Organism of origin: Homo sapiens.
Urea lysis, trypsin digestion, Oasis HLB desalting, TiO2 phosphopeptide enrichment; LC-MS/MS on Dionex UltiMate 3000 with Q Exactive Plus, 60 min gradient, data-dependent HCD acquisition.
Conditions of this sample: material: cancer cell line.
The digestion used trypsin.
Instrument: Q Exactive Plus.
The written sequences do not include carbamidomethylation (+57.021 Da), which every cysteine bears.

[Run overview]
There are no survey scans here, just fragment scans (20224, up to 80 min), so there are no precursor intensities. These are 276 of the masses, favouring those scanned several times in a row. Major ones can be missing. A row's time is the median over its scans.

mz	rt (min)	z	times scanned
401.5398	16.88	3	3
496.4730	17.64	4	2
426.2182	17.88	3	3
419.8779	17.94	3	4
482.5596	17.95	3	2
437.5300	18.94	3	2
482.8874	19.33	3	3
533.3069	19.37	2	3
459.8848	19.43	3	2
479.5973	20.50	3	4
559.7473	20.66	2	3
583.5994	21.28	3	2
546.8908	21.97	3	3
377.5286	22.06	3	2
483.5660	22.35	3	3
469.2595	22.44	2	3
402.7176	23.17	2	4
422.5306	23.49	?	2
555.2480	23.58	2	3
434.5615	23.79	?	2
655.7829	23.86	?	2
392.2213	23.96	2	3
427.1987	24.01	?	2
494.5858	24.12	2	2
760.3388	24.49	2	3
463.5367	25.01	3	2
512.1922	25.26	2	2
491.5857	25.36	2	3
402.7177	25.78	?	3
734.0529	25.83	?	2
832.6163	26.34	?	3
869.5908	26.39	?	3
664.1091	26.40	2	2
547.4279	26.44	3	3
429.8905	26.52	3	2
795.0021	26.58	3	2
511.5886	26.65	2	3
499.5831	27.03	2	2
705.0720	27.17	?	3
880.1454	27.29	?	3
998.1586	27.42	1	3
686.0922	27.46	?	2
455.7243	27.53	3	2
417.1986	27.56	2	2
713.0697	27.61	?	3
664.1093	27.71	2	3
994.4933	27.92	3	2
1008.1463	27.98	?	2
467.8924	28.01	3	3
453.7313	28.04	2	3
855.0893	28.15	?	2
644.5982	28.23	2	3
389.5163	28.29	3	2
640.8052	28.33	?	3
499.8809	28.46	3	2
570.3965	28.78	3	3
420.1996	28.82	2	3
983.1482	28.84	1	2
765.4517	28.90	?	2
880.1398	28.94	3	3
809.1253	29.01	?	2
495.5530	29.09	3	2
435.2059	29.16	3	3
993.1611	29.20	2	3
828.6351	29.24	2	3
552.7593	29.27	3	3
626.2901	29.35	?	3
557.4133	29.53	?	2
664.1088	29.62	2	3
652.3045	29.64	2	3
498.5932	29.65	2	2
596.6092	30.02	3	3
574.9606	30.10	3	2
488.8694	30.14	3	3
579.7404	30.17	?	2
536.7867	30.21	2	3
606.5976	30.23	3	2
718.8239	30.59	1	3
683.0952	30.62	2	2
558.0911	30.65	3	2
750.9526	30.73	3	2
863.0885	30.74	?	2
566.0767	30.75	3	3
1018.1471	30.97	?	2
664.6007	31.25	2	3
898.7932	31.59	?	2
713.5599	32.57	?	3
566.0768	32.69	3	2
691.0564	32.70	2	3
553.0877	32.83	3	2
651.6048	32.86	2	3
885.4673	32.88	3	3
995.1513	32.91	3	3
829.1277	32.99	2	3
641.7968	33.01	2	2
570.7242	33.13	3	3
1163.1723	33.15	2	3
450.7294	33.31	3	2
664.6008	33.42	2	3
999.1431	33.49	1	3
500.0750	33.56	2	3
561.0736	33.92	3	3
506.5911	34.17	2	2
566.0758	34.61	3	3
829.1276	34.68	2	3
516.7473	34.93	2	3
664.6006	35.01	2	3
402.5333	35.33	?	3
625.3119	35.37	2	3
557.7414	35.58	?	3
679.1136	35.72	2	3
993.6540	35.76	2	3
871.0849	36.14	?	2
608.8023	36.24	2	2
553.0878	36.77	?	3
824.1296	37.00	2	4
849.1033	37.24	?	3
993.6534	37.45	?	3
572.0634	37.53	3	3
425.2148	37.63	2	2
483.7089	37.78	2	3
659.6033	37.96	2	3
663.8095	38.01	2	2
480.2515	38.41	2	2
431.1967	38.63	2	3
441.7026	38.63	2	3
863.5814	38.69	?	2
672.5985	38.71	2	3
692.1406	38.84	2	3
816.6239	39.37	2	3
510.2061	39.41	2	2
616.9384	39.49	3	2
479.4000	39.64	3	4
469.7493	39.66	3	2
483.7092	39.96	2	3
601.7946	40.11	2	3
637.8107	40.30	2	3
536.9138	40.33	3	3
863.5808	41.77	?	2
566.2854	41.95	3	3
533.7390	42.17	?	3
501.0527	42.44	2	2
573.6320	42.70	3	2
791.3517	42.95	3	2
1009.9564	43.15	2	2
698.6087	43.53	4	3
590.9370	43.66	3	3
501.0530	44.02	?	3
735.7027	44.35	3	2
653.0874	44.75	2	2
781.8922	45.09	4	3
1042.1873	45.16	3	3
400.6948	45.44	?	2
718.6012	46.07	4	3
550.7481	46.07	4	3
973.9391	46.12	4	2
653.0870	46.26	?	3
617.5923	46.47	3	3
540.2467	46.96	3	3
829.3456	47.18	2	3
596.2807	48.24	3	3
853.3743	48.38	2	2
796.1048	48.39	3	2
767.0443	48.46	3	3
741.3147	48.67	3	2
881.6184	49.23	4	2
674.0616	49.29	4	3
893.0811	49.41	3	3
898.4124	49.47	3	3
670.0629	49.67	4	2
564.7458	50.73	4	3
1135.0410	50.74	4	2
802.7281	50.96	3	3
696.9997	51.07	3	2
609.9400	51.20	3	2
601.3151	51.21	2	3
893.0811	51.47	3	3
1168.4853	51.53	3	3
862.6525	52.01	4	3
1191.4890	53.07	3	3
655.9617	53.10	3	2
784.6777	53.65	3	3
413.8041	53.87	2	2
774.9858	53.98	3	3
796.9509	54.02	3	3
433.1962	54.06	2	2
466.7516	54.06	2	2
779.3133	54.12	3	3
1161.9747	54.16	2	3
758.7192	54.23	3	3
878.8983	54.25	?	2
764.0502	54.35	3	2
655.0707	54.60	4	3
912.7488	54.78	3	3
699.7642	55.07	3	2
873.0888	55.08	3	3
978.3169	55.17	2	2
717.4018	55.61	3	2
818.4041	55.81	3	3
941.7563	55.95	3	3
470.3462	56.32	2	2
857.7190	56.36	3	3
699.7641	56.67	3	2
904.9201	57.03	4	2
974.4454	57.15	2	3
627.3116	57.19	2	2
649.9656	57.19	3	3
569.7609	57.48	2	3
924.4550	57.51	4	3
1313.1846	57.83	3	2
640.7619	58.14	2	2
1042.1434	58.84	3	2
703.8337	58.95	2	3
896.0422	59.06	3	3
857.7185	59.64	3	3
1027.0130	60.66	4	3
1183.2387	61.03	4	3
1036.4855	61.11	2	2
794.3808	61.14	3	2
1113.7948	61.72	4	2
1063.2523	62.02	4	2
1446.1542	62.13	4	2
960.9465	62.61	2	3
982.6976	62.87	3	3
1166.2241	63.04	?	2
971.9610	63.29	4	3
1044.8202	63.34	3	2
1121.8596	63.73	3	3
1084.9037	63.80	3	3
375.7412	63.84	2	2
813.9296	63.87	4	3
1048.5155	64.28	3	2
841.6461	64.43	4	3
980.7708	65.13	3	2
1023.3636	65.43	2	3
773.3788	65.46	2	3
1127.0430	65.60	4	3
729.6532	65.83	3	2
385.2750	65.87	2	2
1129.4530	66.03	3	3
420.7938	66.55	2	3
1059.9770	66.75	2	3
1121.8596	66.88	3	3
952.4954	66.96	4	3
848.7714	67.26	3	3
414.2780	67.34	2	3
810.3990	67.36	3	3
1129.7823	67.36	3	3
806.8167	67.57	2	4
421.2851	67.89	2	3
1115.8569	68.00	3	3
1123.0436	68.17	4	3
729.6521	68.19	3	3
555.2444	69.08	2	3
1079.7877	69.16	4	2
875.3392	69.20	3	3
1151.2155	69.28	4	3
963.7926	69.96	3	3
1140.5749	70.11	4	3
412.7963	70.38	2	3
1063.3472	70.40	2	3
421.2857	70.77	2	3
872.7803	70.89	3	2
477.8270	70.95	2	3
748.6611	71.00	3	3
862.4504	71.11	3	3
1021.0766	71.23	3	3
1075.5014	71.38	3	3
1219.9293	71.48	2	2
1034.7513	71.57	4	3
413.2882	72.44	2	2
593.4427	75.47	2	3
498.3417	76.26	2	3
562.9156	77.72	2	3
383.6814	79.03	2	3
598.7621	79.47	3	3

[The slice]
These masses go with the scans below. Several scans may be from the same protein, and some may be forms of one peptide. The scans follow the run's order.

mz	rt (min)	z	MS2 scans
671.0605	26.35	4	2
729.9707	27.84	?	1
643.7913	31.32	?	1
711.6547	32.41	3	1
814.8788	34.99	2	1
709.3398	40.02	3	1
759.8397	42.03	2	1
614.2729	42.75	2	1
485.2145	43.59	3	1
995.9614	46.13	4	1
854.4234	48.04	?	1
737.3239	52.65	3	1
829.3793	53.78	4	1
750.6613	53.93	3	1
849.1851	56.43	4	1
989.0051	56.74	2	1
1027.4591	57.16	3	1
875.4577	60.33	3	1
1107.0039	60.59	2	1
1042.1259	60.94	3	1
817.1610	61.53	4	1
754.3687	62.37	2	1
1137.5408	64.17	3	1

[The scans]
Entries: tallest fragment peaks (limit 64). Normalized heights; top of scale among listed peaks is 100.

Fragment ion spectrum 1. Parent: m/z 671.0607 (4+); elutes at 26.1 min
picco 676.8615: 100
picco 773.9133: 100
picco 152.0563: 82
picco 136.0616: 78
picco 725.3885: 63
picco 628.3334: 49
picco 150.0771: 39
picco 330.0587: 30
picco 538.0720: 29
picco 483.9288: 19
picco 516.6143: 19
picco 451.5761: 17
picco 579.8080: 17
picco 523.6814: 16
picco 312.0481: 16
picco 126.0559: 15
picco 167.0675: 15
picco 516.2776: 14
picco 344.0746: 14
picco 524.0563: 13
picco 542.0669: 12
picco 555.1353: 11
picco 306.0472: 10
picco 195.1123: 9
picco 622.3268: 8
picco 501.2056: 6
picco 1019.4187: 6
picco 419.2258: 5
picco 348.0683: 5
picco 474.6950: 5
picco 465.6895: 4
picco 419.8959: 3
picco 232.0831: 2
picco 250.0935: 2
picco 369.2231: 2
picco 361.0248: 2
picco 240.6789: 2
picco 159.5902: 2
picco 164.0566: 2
Peak assignments:
579.8080  y10²⁺
628.3334  y11²⁺
419.2258  y11³⁺
676.8615  y12²⁺
451.5761  y12³⁺
725.3885  y13²⁺
483.9288  y13³⁺
773.9133  y14²⁺
516.2776  y14³⁺
523.6814  b10-H2O²⁺
195.1123  internal PP
516.6143  y14³⁺ 13C
Plausible peptides:
1. S(ph)HSGTSPDNTAPPPPPPRPQPSHSR: 40%
2. SHSGTS(ph)PDNTAPPPPPPRPQPSHSR: 10%
These differ only in where the modification sits.
From: RalBP1-associated Eps domain-containing protein 1 (REPS1, Q96D71), if the peptide is right

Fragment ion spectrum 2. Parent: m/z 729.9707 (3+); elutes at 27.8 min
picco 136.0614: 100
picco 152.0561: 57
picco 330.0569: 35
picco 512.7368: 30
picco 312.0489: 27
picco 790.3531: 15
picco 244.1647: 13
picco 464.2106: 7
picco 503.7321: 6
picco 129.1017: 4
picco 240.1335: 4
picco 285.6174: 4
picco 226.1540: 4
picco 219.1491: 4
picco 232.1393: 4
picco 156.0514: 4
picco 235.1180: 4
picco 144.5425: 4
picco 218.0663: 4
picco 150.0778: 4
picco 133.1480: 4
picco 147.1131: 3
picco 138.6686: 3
Peak assignments:
147.1131  y1
244.1647  y2
790.3531  y8
464.2106  y9²⁺
512.7368  y10²⁺
240.1335  b2
129.1017  y1-H2O
226.1540  y2-H2O
503.7321  y10-H2O²⁺
Plausible peptides:
1. (pyro)-QKS(ph)EGGVYHDPHSDDGTAPK: 55%
2. (pyro)-QKSEGGVY(ph)HDPHSDDGTAPK: 35%
These differ only in where the modification sits.
From: Cyclin-dependent kinase-like 5 (CDKL5, O76039)

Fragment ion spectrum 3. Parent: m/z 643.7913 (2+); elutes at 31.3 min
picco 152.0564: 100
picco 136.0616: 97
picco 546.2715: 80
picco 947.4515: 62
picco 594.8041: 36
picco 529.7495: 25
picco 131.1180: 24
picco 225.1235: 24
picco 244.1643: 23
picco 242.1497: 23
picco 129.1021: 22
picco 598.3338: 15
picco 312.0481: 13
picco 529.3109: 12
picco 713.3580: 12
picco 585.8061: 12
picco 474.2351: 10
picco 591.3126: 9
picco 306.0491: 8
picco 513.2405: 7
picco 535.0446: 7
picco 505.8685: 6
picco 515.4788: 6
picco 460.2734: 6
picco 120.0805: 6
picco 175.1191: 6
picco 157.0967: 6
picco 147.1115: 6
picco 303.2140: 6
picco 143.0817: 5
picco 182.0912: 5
Peak assignments:
147.1115  y1
303.2140  y2
529.3109  y4
242.1497  b2
129.1021  y1-H2O
598.3338  y5-H3PO4
713.3580  y6-H3PO4
947.4515  y8-H3PO4
474.2351  y8-H3PO4²⁺
225.1235  b2-NH3
594.8041  precursor-H3PO4²⁺
120.0805  Imm-F
Plausible peptides:
1. LQSFDS(ph)PERK: 99%
From: RNA-binding protein 6 (RBM6, P78332)

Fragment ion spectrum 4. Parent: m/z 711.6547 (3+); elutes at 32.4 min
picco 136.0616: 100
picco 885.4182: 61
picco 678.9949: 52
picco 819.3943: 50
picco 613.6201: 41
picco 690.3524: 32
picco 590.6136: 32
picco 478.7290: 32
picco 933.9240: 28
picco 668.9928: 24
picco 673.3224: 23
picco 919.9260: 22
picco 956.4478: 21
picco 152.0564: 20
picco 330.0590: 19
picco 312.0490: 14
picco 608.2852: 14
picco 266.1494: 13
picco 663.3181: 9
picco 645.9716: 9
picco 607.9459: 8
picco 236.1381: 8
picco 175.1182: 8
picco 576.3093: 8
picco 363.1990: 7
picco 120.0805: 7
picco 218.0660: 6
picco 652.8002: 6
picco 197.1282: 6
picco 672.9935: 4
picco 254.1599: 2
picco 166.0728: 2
Peak assignments:
175.1182  y1
363.1990  y3
576.3093  y5
690.3524  y6
819.3943  y7
956.4478  y8
478.7290  y8²⁺
652.8002  y11²⁺
885.4182  y15²⁺
590.6136  y15³⁺
197.1282  b2
673.3224  y6-NH3
919.9260  y16-H3PO4²⁺
266.1494  b3-H3PO4
678.9949  precursor-H3PO4³⁺
254.1599  internal PR
120.0805  Imm-F
Plausible peptides:
1. VPS(ph)PRPDNSFHENNVSTR: 99%
From: Cyclin-dependent kinase-like 5 (CDKL5, O76039)

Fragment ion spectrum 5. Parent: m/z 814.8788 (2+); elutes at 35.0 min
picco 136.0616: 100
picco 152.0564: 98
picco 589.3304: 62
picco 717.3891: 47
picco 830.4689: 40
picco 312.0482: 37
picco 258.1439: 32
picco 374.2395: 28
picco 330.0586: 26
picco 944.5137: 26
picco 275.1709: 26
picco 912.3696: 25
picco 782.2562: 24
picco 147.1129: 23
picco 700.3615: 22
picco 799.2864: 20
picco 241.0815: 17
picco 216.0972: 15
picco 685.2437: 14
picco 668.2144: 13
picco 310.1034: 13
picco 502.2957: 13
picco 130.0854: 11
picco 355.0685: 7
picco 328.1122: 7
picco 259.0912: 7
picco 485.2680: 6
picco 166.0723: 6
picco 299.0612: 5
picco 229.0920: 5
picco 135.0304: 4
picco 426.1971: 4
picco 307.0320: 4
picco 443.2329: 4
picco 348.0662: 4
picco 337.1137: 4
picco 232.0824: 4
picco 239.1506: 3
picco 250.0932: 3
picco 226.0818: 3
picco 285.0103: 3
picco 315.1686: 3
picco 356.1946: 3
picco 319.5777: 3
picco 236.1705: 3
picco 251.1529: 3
Peak assignments:
147.1129  y1
275.1709  y2
374.2395  y3
502.2957  y4
589.3304  y5
717.3891  y6
830.4689  y7
944.5137  y8
328.1122  b3
685.2437  b6
799.2864  b7
912.3696  b8
130.0854  y1-NH3
258.1439  y2-NH3
485.2680  y4-NH3
700.3615  y6-NH3
310.1034  b3-H2O
668.2144  b6-NH3
782.2562  b7-NH3
216.0972  internal QS
229.0920  internal NN
241.0815  internal EE-H2O
259.0912  internal EE
315.1686  internal SQV
356.1946  internal NLQ
Plausible peptides:
1. (pyro)-QSEENNNLQSQVQK: 98%
From: Isoform 4 of Retrotransposon-derived protein PEG10 (PEG10, Q86TG7-4) (or a close relative)

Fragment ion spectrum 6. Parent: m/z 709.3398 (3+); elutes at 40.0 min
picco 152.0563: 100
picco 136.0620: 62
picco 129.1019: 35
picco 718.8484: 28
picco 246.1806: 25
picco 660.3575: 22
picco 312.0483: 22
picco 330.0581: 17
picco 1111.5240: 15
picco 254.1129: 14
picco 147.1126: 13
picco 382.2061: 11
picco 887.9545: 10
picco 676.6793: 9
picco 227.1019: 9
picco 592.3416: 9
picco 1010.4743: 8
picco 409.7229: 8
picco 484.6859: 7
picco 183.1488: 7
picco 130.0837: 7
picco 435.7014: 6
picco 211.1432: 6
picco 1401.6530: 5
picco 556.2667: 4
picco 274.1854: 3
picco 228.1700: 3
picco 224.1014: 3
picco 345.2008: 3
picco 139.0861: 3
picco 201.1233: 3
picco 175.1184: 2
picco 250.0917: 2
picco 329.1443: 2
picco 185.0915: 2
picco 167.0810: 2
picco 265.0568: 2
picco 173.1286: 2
Peak assignments:
147.1126  y1
246.1806  y2
1010.4743  y8
1111.5240  y9
556.2667  y9²⁺
718.8484  y12²⁺
887.9545  y15²⁺
265.0568  b2
129.1019  y1-H2O
130.0837  y1-NH3
228.1700  y2-H2O
167.0810  b2-H3PO4
254.1129  b3-H3PO4
382.2061  b4-H3PO4
592.3416  b6-H3PO4
345.2008  b7-H3PO4²⁺
409.7229  b8-H3PO4²⁺
676.6793  precursor-H3PO4³⁺
329.1443  internal NDV
Plausible peptides:
1. S(ph)PSKPLPEVTDEYKNDVK: 80%
2. SPS(ph)KPLPEVTDEYKNDVK: 20%
These differ only in where the modification sits.
From: Lupus La protein (SSB, P05455)

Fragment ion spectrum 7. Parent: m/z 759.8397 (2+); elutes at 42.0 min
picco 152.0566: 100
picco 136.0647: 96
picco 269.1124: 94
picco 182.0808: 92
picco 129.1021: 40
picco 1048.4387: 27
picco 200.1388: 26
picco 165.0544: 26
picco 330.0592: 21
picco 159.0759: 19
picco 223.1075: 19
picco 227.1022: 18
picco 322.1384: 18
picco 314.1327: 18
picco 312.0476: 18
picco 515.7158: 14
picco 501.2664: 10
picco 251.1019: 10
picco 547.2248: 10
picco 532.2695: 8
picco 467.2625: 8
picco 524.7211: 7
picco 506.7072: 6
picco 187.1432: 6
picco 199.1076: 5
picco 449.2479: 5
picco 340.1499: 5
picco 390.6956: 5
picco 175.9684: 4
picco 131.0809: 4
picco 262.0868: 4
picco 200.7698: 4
Peak assignments:
182.0808  y1
269.1124  y2
340.1499  y3
200.1388  b2
251.1019  y2-H2O
322.1384  y3-H2O
467.2625  b5-H3PO4
547.2248  b5-H2O
390.6956  b8-H3PO4²⁺
1048.4387  b10-H2O
524.7211  b10-H2O²⁺
131.0809  internal AS-CO
159.0759  internal AS
199.1076  internal PT
227.1022  internal PE
314.1327  internal PES
Plausible peptides:
1. AKS(ph)PTPESSTIASY: 55%
2. AKSPT(ph)PESSTIASY: 30%
These differ only in where the modification sits.
From: Pleckstrin homology domain-containing family A member 5 (PLEKHA5, Q9HAU0)

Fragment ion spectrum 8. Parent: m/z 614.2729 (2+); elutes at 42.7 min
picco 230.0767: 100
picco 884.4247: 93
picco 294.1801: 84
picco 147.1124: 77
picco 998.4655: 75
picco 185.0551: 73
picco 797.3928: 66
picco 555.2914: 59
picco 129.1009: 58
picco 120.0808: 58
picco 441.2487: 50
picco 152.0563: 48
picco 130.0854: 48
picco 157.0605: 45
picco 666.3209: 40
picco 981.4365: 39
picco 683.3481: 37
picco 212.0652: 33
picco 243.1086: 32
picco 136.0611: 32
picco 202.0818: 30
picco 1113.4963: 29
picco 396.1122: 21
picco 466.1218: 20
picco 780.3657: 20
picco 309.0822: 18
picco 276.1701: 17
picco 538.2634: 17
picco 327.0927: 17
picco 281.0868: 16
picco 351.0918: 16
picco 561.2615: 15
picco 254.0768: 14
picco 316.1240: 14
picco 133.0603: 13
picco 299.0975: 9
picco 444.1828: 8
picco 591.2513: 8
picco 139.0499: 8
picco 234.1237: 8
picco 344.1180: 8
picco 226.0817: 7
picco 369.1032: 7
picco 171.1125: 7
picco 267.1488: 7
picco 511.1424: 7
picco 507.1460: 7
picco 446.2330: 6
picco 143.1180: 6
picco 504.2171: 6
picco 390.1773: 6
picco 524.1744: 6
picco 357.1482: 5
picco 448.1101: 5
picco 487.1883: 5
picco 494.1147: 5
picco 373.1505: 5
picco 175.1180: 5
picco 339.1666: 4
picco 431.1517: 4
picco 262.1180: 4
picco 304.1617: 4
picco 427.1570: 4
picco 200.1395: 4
Peak assignments:
147.1124  y1
294.1801  y2
441.2487  y3
555.2914  y4
683.3481  y5
797.3928  y6
884.4247  y7
998.4655  y8
1113.4963  y9
230.0767  b2
344.1180  b3
431.1517  b4
129.1009  y1-H2O
130.0854  y1-NH3
276.1701  y2-H2O
538.2634  y4-NH3
666.3209  y5-NH3
780.3657  y6-NH3
981.4365  y8-NH3
212.0652  b2-H2O
327.0927  b3-NH3
202.0818  a2
316.1240  a3
234.1237  internal NF-CO
243.1086  internal NQ
262.1180  internal NF
357.1482  internal NQN
390.1773  internal QNF
444.1828  internal NSNQ
504.2171  internal NQNF
120.0808  Imm-F
Plausible peptides:
1. NN(deam)NSNQNFFK: 55%
2. N(deam)NNSNQNFFK: 45%
These differ only in where the modification sits.
From: General vesicular transport factor p115 (USO1, O60763)

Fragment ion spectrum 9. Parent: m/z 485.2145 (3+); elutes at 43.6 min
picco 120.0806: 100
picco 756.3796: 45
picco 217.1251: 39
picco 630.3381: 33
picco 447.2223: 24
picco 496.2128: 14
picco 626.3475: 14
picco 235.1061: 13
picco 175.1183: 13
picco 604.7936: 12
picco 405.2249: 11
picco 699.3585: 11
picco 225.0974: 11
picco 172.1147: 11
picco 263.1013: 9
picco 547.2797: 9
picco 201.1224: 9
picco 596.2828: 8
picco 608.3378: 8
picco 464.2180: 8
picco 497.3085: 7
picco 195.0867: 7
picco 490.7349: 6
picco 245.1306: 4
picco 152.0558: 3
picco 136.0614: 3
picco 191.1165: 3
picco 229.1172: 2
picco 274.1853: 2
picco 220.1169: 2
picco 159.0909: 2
Peak assignments:
175.1183  y1
274.1853  y2
405.2249  y3
630.3381  y5
496.2128  y8²⁺
263.1013  b2
699.3585  y6-H3PO4
756.3796  y7-H3PO4
447.2223  y8-H3PO4²⁺
490.7349  y9-H3PO4²⁺
547.2797  y10-H3PO4²⁺
604.7936  y11-H3PO4²⁺
235.1061  a2
195.0867  internal HG
201.1224  internal LS
225.0974  internal SH
229.1172  internal DL
120.0806  Imm-F
Plausible peptides:
1. FDLSHGS(ph)PQMVR: 99%
From: Kinase suppressor of Ras 1 (KSR1, Q8IVT5)

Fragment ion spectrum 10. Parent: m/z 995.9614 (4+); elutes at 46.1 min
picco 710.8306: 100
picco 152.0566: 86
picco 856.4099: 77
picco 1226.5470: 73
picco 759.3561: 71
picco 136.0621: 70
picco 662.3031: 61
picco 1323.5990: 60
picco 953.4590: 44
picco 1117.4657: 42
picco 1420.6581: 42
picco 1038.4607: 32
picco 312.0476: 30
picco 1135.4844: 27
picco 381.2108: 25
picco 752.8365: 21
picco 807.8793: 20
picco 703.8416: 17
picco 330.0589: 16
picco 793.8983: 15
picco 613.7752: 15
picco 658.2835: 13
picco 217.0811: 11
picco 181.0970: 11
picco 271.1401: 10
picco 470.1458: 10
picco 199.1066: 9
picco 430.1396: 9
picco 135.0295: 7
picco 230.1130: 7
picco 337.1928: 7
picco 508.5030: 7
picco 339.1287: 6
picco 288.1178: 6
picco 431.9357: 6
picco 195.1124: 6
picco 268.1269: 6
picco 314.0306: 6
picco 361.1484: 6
Peak assignments:
1226.5470  y11
613.7752  y11²⁺
1323.5990  y12
662.3031  y12²⁺
1420.6581  y13
710.8306  y13²⁺
759.3561  y14²⁺
807.8793  y15²⁺
856.4099  y16²⁺
953.4590  y18²⁺
217.0811  b2
288.1178  b3
1135.4844  b11
1038.4607  b20²⁺
1117.4657  b11-H2O
658.2835  b13-H2O²⁺
181.0970  internal PT-H2O
195.1124  internal PP
199.1066  internal PT
230.1130  internal TAG
430.1396  internal GPDC
Plausible peptides:
1. SEATAGRS(ph)PPTPTVTLGPDCPPPPPPPPPNNNNNNNSK: 70%
2. SEAT(ph)AGRSPPTPTVTLGPDCPPPPPPPPPNNNNNNNSK: 10%
3. SEATAGRSPPT(ph)PTVTLGPDCPPPPPPPPPNNNNNNNSK: 5%
These differ only in where the modification sits.
From: Isoform 4 of Retrotransposon-derived protein PEG10 (PEG10, Q86TG7-4)

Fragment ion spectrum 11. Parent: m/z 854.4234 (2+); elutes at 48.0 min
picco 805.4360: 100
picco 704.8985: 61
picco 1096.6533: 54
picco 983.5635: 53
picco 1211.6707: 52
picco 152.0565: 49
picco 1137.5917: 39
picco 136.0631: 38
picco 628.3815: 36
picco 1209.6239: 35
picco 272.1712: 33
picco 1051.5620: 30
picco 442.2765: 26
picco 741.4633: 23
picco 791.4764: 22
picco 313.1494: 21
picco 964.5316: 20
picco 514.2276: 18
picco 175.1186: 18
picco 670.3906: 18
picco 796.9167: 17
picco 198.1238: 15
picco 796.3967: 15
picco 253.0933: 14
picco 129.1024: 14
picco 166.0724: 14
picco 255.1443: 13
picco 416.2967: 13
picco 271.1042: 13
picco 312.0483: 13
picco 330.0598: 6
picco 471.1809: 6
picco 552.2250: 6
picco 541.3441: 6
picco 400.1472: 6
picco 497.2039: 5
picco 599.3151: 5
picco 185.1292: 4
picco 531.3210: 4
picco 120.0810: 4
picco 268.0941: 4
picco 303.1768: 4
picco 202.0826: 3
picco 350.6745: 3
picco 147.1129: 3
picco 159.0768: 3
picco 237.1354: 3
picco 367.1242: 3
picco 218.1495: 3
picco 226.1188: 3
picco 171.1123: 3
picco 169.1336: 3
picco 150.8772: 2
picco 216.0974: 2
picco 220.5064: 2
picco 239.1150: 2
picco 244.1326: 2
Peak assignments:
175.1186  y1
272.1712  y2
442.2765  y4
541.3441  y5
628.3815  y6
741.4633  y7
983.5635  y9
1096.6533  y10
1211.6707  y11
670.3906  y12²⁺
202.0826  b2
255.1443  y2-NH3
704.8985  y13-H3PO4²⁺
271.1042  b3-H3PO4
514.2276  b5-H3PO4
805.4360  precursor-H3PO4²⁺
171.1123  internal GL
Plausible peptides:
1. SNS(ph)KDIQNLSVGLPR: 95%
2. S(ph)NSKDIQNLSVGLPR: 5%
These differ only in where the modification sits.
From: Cyclin-dependent kinase-like 5 (CDKL5, O76039)

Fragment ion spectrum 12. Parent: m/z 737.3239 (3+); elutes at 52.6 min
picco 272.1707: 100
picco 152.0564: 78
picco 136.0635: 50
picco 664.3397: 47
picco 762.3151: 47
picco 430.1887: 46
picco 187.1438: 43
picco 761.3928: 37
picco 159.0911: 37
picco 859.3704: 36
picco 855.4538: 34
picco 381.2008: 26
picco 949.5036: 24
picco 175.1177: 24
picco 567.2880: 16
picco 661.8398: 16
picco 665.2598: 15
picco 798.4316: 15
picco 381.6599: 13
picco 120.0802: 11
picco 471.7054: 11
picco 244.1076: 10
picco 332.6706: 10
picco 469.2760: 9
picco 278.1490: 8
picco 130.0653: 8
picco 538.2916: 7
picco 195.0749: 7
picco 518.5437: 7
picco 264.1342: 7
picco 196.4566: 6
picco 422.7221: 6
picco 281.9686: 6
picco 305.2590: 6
Peak assignments:
175.1177  y1
272.1707  y2
665.2598  y5
762.3151  y6
381.6599  y6²⁺
859.3704  y7
430.1887  y7²⁺
469.2760  b5
798.4316  b8
855.4538  b9
567.2880  y5-H3PO4
664.3397  y6-H3PO4
332.6706  y6-H3PO4²⁺
761.3928  y7-H3PO4
381.2008  y7-H3PO4²⁺
471.7054  y8-H3PO4²⁺
538.2916  b6-H2O
244.1076  internal GW
159.0911  Imm-W
Plausible peptides:
1. KGSPVSEIGWET(ph)PPPES(ph)PR: 99%
From: Beta-1-syntrophin (SNTB1, Q13884)

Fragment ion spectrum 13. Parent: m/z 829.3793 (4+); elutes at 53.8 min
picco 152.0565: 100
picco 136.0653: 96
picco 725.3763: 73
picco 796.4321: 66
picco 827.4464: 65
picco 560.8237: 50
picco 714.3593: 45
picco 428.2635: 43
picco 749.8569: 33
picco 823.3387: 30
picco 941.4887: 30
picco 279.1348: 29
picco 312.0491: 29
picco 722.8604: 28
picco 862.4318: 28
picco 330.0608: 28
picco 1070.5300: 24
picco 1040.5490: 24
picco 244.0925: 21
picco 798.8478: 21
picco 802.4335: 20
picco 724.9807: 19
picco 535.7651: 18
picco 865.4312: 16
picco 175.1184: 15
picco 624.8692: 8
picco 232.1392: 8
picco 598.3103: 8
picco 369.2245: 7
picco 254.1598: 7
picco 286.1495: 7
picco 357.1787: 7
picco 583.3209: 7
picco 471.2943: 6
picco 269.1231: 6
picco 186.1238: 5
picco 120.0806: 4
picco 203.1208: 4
Peak assignments:
175.1184  y1
232.1392  y2
428.2635  y4
823.3387  y7
798.8478  y14²⁺
286.1495  b2
583.3209  b5
714.3593  b6
827.4464  b7
941.4887  b8
1070.5300  b9
535.7651  b9²⁺
725.3763  y7-H3PO4
862.4318  y8-H3PO4
598.3103  y11-H3PO4²⁺
749.8569  y14-H3PO4²⁺
269.1231  b2-NH3
244.0925  internal NE
254.1598  internal RP
357.1787  internal INE
Plausible peptides:
1. ERPISMINEASNYNVTSDYAVHPMS(ph)PVGR: 90%
From: Pleckstrin homology domain-containing family A member 5 (PLEKHA5, Q9HAU0)

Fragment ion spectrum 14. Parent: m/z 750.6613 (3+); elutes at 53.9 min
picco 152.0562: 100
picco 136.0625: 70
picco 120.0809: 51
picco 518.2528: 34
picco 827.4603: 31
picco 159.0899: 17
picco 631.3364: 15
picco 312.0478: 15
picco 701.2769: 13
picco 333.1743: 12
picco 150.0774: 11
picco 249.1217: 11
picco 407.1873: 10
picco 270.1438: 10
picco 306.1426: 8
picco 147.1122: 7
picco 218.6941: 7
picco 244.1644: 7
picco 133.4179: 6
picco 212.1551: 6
Peak assignments:
147.1122  y1
333.1743  y3
518.2528  y5
631.3364  y6
827.4603  y8
306.1426  b3
407.1873  b4
270.1438  internal TPA
120.0809  Imm-F
Plausible peptides:
1. SAFTPATATGSS(ph)PS(ph)PVLGQGEK: 45%
2. SAFTPATATGS(ph)SPS(ph)PVLGQGEK: 10%
3. SAFTPATATGS(ph)S(ph)PSPVLGQGEK: 10%
4. SAFTPAT(ph)ATGSSPS(ph)PVLGQGEK: 5%
These differ only in where the modification sits.
From: Intersectin-1 (ITSN1, Q15811), if the peptide is right

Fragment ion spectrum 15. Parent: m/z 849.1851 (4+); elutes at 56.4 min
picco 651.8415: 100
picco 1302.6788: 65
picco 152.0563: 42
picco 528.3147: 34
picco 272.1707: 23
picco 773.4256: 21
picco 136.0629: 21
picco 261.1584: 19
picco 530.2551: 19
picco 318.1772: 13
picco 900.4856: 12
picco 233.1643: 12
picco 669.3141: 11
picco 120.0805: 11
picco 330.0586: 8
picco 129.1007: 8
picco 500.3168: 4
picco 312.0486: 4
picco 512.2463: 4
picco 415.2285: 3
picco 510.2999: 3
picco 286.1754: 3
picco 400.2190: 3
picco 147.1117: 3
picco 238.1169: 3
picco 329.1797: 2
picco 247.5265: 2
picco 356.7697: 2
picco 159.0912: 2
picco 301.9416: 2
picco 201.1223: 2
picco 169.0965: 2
Peak assignments:
147.1117  y1
261.1584  y2
318.1772  y3
530.2551  y5
1302.6788  y13
651.8415  y13²⁺
415.2285  b5
528.3147  b6
900.4856  b10
129.1007  y1-H2O
512.2463  y5-H2O
120.0805  b3-H2O²⁺
510.2999  b6-H2O
500.3168  a6
169.0965  internal PA
286.1754  internal SVV
329.1797  internal GSAL
Plausible peptides:
1. KAGSALPGFANS(ph)PAGSTSVVLVPPAHGTLVPDGNK: 40%
2. KAGSALPGFANSPAGSTS(ph)VVLVPPAHGTLVPDGNK: 5%
3. KAGSALPGFANSPAGS(ph)TSVVLVPPAHGTLVPDGNK: 5%
These differ only in where the modification sits.
From: Protein transport protein Sec16A (SEC16A, O15027), if the peptide is right

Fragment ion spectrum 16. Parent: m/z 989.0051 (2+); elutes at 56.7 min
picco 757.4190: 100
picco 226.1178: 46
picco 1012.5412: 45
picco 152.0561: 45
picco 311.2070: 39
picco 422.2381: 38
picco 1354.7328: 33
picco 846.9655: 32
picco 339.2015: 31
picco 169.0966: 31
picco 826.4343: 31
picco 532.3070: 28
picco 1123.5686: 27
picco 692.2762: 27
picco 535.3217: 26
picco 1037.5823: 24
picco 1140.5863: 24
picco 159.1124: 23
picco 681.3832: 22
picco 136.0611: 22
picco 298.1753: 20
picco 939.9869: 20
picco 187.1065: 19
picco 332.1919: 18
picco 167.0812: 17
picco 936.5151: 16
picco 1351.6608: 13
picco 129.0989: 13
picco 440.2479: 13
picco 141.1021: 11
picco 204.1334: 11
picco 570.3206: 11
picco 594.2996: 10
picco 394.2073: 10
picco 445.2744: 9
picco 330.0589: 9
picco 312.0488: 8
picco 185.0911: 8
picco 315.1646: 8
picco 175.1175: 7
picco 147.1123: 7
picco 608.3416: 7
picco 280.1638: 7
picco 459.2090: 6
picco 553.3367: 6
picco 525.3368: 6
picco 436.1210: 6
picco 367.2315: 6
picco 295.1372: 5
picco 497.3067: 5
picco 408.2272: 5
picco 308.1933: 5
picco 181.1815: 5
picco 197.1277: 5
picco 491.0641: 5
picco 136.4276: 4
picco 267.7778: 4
Peak assignments:
147.1123  y1
204.1334  y2
332.1919  y3
445.2744  y4
532.3070  y5
757.4190  y7
1351.6608  y12
187.1065  b2
315.1646  y3-NH3
826.4343  y8-H3PO4
1012.5412  y10-H3PO4
1140.5863  y11-H3PO4
1354.7328  y13-H3PO4
846.9655  y17-H3PO4²⁺
169.0966  b2-H2O
394.2073  b5-H2O
608.3416  b7-H2O
936.5151  b10-H2O
159.1124  a2
197.1277  internal VP
226.1178  internal PQ
339.2015  internal PAGL
440.2479  internal PAGLT
553.3367  internal PAGLTL
Plausible peptides:
1. SVPAGLTLQSVS(ph)PQSLQGK: 95%
From: Pleckstrin homology domain-containing family A member 5 (PLEKHA5, Q9HAU0)

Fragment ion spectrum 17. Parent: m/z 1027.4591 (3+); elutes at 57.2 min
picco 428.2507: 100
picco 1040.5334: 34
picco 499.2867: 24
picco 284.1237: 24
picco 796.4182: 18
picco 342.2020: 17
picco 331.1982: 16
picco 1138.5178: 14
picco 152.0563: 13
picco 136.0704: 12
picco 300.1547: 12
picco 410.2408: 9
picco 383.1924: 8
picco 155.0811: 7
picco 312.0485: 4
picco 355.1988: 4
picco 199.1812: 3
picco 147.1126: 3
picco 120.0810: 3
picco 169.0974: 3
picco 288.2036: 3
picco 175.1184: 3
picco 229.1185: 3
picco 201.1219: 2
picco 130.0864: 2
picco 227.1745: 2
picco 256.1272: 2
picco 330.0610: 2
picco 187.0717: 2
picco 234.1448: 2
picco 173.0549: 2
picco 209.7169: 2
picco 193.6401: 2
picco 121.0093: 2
Peak assignments:
147.1126  y1
234.1448  y2
331.1982  y3
428.2507  y4
499.2867  y5
796.4182  y8
227.1745  b2
342.2020  b3
130.0864  y1-NH3
410.2408  y4-H2O
199.1812  a2
155.0811  internal PG
169.0974  internal PA
173.0549  internal GD
187.0717  internal AD
201.1219  internal ID-CO
229.1185  internal ID
284.1237  internal PGE
383.1924  internal PGEV
Plausible peptides:
1. LIDLEDSADVGDQPGEVGYSGS(ph)PAEAPPSK: 65%
2. LIDLEDSADVGDQPGEVGYS(ph)GSPAEAPPSK: 20%
These differ only in where the modification sits.
From: RalBP1-associated Eps domain-containing protein 1 (REPS1, Q96D71)

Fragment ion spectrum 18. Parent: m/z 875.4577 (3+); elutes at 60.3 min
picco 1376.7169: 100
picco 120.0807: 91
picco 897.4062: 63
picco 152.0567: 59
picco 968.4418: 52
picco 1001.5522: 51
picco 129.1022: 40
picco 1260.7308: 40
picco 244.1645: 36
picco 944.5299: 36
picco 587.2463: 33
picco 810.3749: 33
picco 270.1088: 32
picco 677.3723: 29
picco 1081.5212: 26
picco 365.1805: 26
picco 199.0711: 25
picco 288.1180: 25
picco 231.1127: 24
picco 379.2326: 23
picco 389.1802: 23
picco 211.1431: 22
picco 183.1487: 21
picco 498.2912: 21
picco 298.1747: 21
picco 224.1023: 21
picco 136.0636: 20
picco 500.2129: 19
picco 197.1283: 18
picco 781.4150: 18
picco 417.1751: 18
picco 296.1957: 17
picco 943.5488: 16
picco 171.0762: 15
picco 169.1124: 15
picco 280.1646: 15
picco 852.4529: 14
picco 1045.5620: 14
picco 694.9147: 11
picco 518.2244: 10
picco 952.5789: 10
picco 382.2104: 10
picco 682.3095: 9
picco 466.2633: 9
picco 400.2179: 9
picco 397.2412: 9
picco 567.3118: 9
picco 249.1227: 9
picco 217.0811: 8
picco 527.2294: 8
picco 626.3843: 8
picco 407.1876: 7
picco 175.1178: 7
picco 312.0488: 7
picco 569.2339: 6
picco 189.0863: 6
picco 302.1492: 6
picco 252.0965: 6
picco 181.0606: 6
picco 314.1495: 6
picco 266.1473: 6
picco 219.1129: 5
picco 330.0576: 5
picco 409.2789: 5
Peak assignments:
244.1645  y2
682.3095  y6
810.3749  y8
897.4062  y9
968.4418  y10
1081.5212  y11
1376.7169  y14
1001.5522  y20²⁺
217.0811  b2
288.1180  b3
129.1022  y1-H2O
400.2179  y4-H3PO4
199.0711  b2-H2O
270.1088  b3-H2O
417.1751  b4-H2O
518.2244  b5-H2O
189.0863  a2
183.1487  internal PI-CO
197.1283  internal PV
211.1431  internal PI
219.1129  internal AF
231.1127  internal FT-H2O
249.1227  internal FT
280.1646  internal SPI-H2O
296.1957  internal PVV
298.1747  internal SPI
397.2412  internal PISV
409.2789  internal PVVL
498.2912  internal PISVT
626.3843  internal PISVTK
120.0807  Imm-F
Plausible peptides:
1. ESAFTSPISVTKPVVLASGAALSS(ph)PK: 65%
2. ESAFTSPISVTKPVVLASGAALS(ph)SPK: 25%
These differ only in where the modification sits.
From: Vasculin-like protein 1 (GPBP1L1, Q9HC44)

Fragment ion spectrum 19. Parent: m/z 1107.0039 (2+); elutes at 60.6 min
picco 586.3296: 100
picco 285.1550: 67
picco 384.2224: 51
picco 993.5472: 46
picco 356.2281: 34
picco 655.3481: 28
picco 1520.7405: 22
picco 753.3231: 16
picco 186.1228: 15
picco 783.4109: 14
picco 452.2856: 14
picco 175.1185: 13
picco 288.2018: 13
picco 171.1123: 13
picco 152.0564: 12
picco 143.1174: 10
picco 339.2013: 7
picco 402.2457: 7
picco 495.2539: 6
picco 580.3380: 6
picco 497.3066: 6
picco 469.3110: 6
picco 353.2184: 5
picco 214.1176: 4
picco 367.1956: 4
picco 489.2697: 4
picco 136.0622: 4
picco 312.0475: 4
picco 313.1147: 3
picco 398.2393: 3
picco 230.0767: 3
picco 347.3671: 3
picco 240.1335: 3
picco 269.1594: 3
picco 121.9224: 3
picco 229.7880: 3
Peak assignments:
175.1185  y1
288.2018  y2
402.2457  y3
586.3296  y5
753.3231  y6
171.1123  b2
285.1550  b3
384.2224  b4
497.3066  b5
655.3481  y6-H3PO4
783.4109  y7-H3PO4
993.5472  y9-H3PO4
367.1956  b4-NH3
143.1174  a2
356.2281  a4
469.3110  a5
186.1228  internal NV-CO
214.1176  internal NV
339.2013  internal PLQ
Plausible peptides:
1. GLNVIGASDQS(ph)PLQS(ph)PSNLR: 70%
2. GLNVIGAS(ph)DQSPLQS(ph)PSNLR: 30%
These differ only in where the modification sits.
From: Pleckstrin homology domain-containing family A member 5 (PLEKHA5, Q9HAU0)

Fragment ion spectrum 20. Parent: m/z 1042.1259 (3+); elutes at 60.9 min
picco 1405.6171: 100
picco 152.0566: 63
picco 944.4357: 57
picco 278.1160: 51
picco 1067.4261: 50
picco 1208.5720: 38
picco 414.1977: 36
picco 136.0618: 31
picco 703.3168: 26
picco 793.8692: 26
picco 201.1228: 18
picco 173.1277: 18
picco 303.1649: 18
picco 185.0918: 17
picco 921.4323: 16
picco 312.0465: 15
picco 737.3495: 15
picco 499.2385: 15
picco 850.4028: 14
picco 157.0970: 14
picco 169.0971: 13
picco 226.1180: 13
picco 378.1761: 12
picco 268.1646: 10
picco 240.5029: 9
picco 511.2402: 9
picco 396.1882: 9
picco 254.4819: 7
Peak assignments:
278.1160  y2
1067.4261  y9
1405.6171  y12
703.3168  y12²⁺
201.1228  b2
1208.5720  b13-H3PO4
173.1277  a2
157.0970  internal SP-CO
185.0918  internal SP
226.1180  internal QP
414.1977  internal PSTQ
Plausible peptides:
1. SLSPS(ph)PESSASPVPSTQPQLTEGSHFMCV: 20%
2. SLSPSPESSAS(ph)PVPSTQPQLTEGSHFMCV: 15%
3. SLS(ph)PSPESSASPVPSTQPQLTEGSHFMCV: 15%
These differ only in where the modification sits.
From: Pleckstrin homology domain-containing family A member 5 (PLEKHA5, Q9HAU0), if the peptide is right

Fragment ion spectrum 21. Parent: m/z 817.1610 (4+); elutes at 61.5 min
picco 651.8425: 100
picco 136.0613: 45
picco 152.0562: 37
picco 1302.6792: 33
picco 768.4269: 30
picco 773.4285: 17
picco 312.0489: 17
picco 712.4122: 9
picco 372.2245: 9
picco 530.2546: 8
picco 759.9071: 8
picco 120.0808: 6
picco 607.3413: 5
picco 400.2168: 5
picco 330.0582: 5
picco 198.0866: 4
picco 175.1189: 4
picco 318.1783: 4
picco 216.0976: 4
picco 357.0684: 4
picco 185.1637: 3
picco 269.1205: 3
Peak assignments:
318.1783  y3
530.2546  y5
1302.6792  y13
651.8425  y13²⁺
216.0976  b3
400.2168  b5
198.0866  b3-H2O
269.1205  b4-H2O
372.2245  a5
120.0808  Imm-F
Plausible peptides:
1. AGSALPGFANS(ph)PAGSTSVVLVPPAHGTLVPDGNK: 35%
2. AGSALPGFANSPAGSTS(ph)VVLVPPAHGTLVPDGNK: 10%
3. AGSALPGFANSPAGS(ph)TSVVLVPPAHGTLVPDGNK: 10%
4. AGSALPGFANSPAGST(ph)SVVLVPPAHGTLVPDGNK: 5%
These differ only in where the modification sits.
From: Protein transport protein Sec16A (SEC16A, O15027), if the peptide is right

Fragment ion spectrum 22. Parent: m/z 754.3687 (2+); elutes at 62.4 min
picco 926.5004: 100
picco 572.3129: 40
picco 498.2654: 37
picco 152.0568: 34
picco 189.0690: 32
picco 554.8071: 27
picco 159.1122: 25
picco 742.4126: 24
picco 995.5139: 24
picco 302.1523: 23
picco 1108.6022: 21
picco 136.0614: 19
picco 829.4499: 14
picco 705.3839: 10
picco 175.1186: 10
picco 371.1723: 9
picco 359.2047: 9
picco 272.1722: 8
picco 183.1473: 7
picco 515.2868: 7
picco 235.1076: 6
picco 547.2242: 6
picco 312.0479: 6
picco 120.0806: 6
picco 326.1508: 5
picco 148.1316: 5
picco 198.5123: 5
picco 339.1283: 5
Peak assignments:
175.1186  y1
272.1722  y2
359.2047  y3
515.2868  y5
572.3129  y6
742.4126  y8
829.4499  y9
926.5004  y10
189.0690  b2
302.1523  b3
498.2654  y5-NH3
995.5139  y11-H3PO4
1108.6022  y12-H3PO4
554.8071  y12-H3PO4²⁺
705.3839  precursor-H3PO4²⁺
Plausible peptides:
1. MGLLS(ph)PSGIGGVSPR: 99%
From: Protein Smaug homolog 2 (SAMD4B, Q5PRF9)

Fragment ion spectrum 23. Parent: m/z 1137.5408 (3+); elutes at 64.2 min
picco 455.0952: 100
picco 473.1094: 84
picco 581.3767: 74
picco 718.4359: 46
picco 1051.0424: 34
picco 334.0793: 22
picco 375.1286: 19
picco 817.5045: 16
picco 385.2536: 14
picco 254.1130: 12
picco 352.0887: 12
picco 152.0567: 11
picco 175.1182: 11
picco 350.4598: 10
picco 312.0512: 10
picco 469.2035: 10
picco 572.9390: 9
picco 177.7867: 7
Peak assignments:
175.1182  y1
385.2536  y3
581.3767  y5
718.4359  y6
817.5045  y7
352.0887  b3
254.1130  b3-H3PO4
334.0793  b3-H2O
Plausible peptides:
1. S(ph)PSMPSLNQTWPELNQSSEDTAIVHPVPIR: 35%
2. SPS(ph)MPSLNQTWPELNQSSEDTAIVHPVPIR: 15%
These differ only in where the modification sits.
From: a variant or close relative of RalBP1-associated Eps domain-containing protein 1 (REPS1, Q96D71), if the peptide is right

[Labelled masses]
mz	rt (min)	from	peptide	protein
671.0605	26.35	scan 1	S(ph)HSGTSPDNTAPPPPPPRPQPSHSR (only a guess)	REPS1, if the peptide is right
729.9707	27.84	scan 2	(pyro)-QKS(ph)EGGVYHDPHSDDGTAPK (site uncertain)	CDKL5
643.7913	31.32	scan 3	LQSFDS(ph)PERK	RBM6
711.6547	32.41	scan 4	VPS(ph)PRPDNSFHENNVSTR	CDKL5
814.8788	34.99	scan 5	(pyro)-QSEENNNLQSQVQK	PEG10 (or a close relative)
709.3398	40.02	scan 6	S(ph)PSKPLPEVTDEYKNDVK (site uncertain)	SSB
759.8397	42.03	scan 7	AKS(ph)PTPESSTIASY (site uncertain)	PLEKHA5
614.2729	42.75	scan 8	NN(deam)NSNQNFFK (site uncertain)	USO1
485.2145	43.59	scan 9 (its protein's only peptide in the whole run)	FDLSHGS(ph)PQMVR	KSR1 (rests on one peptide)
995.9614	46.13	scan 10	SEATAGRS(ph)PPTPTVTLGPDCPPPPPPPPPNNNNNNNSK (site uncertain)	PEG10
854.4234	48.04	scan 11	SNS(ph)KDIQNLSVGLPR (site uncertain)	CDKL5
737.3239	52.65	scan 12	KGSPVSEIGWET(ph)PPPES(ph)PR	SNTB1
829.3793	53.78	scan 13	ERPISMINEASNYNVTSDYAVHPMS(ph)PVGR	PLEKHA5
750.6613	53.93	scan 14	SAFTPATATGSS(ph)PS(ph)PVLGQGEK (only a guess)	ITSN1, if the peptide is right
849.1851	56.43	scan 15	KAGSALPGFANS(ph)PAGSTSVVLVPPAHGTLVPDGNK (only a guess)	SEC16A, if the peptide is right
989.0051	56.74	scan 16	SVPAGLTLQSVS(ph)PQSLQGK	PLEKHA5
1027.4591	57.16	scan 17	LIDLEDSADVGDQPGEVGYSGS(ph)PAEAPPSK (site uncertain)	REPS1
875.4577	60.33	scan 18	ESAFTSPISVTKPVVLASGAALSS(ph)PK (site uncertain)	GPBP1L1
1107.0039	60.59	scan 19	GLNVIGASDQS(ph)PLQS(ph)PSNLR (site uncertain)	PLEKHA5
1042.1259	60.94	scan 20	SLSPS(ph)PESSASPVPSTQPQLTEGSHFMCV (only a guess)	PLEKHA5, if the peptide is right
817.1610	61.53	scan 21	AGSALPGFANS(ph)PAGSTSVVLVPPAHGTLVPDGNK (only a guess)	SEC16A, if the peptide is right
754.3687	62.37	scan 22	MGLLS(ph)PSGIGGVSPR	SAMD4B
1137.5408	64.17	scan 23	S(ph)PSMPSLNQTWPELNQSSEDTAIVHPVPIR (only a guess)	a variant or close relative of REPS1, if the peptide is right

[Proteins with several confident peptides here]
- Scans 2, 4 and 11: 3 peptides of Cyclin-dependent kinase-like 5 (CDKL5, O76039). These scans cover residues 341-355, 679-698 and 718-735 of its 960 residues.
- Scans 5 and 10: 2 peptides of Isoform 4 of Retrotransposon-derived protein PEG10 (PEG10, Q86TG7-4). These scans cover residues 28-65 and 99-112 of its 784 residues. 1 of the peptides could also come from a close relative.
- Scans 7, 13, 16 and 19: 4 peptides of Pleckstrin homology domain-containing family A member 5 (PLEKHA5, Q9HAU0). These scans cover residues 116-144, 596-614, 853-866 and 923-942 of its 1116 residues. Scan 20 may belong here too.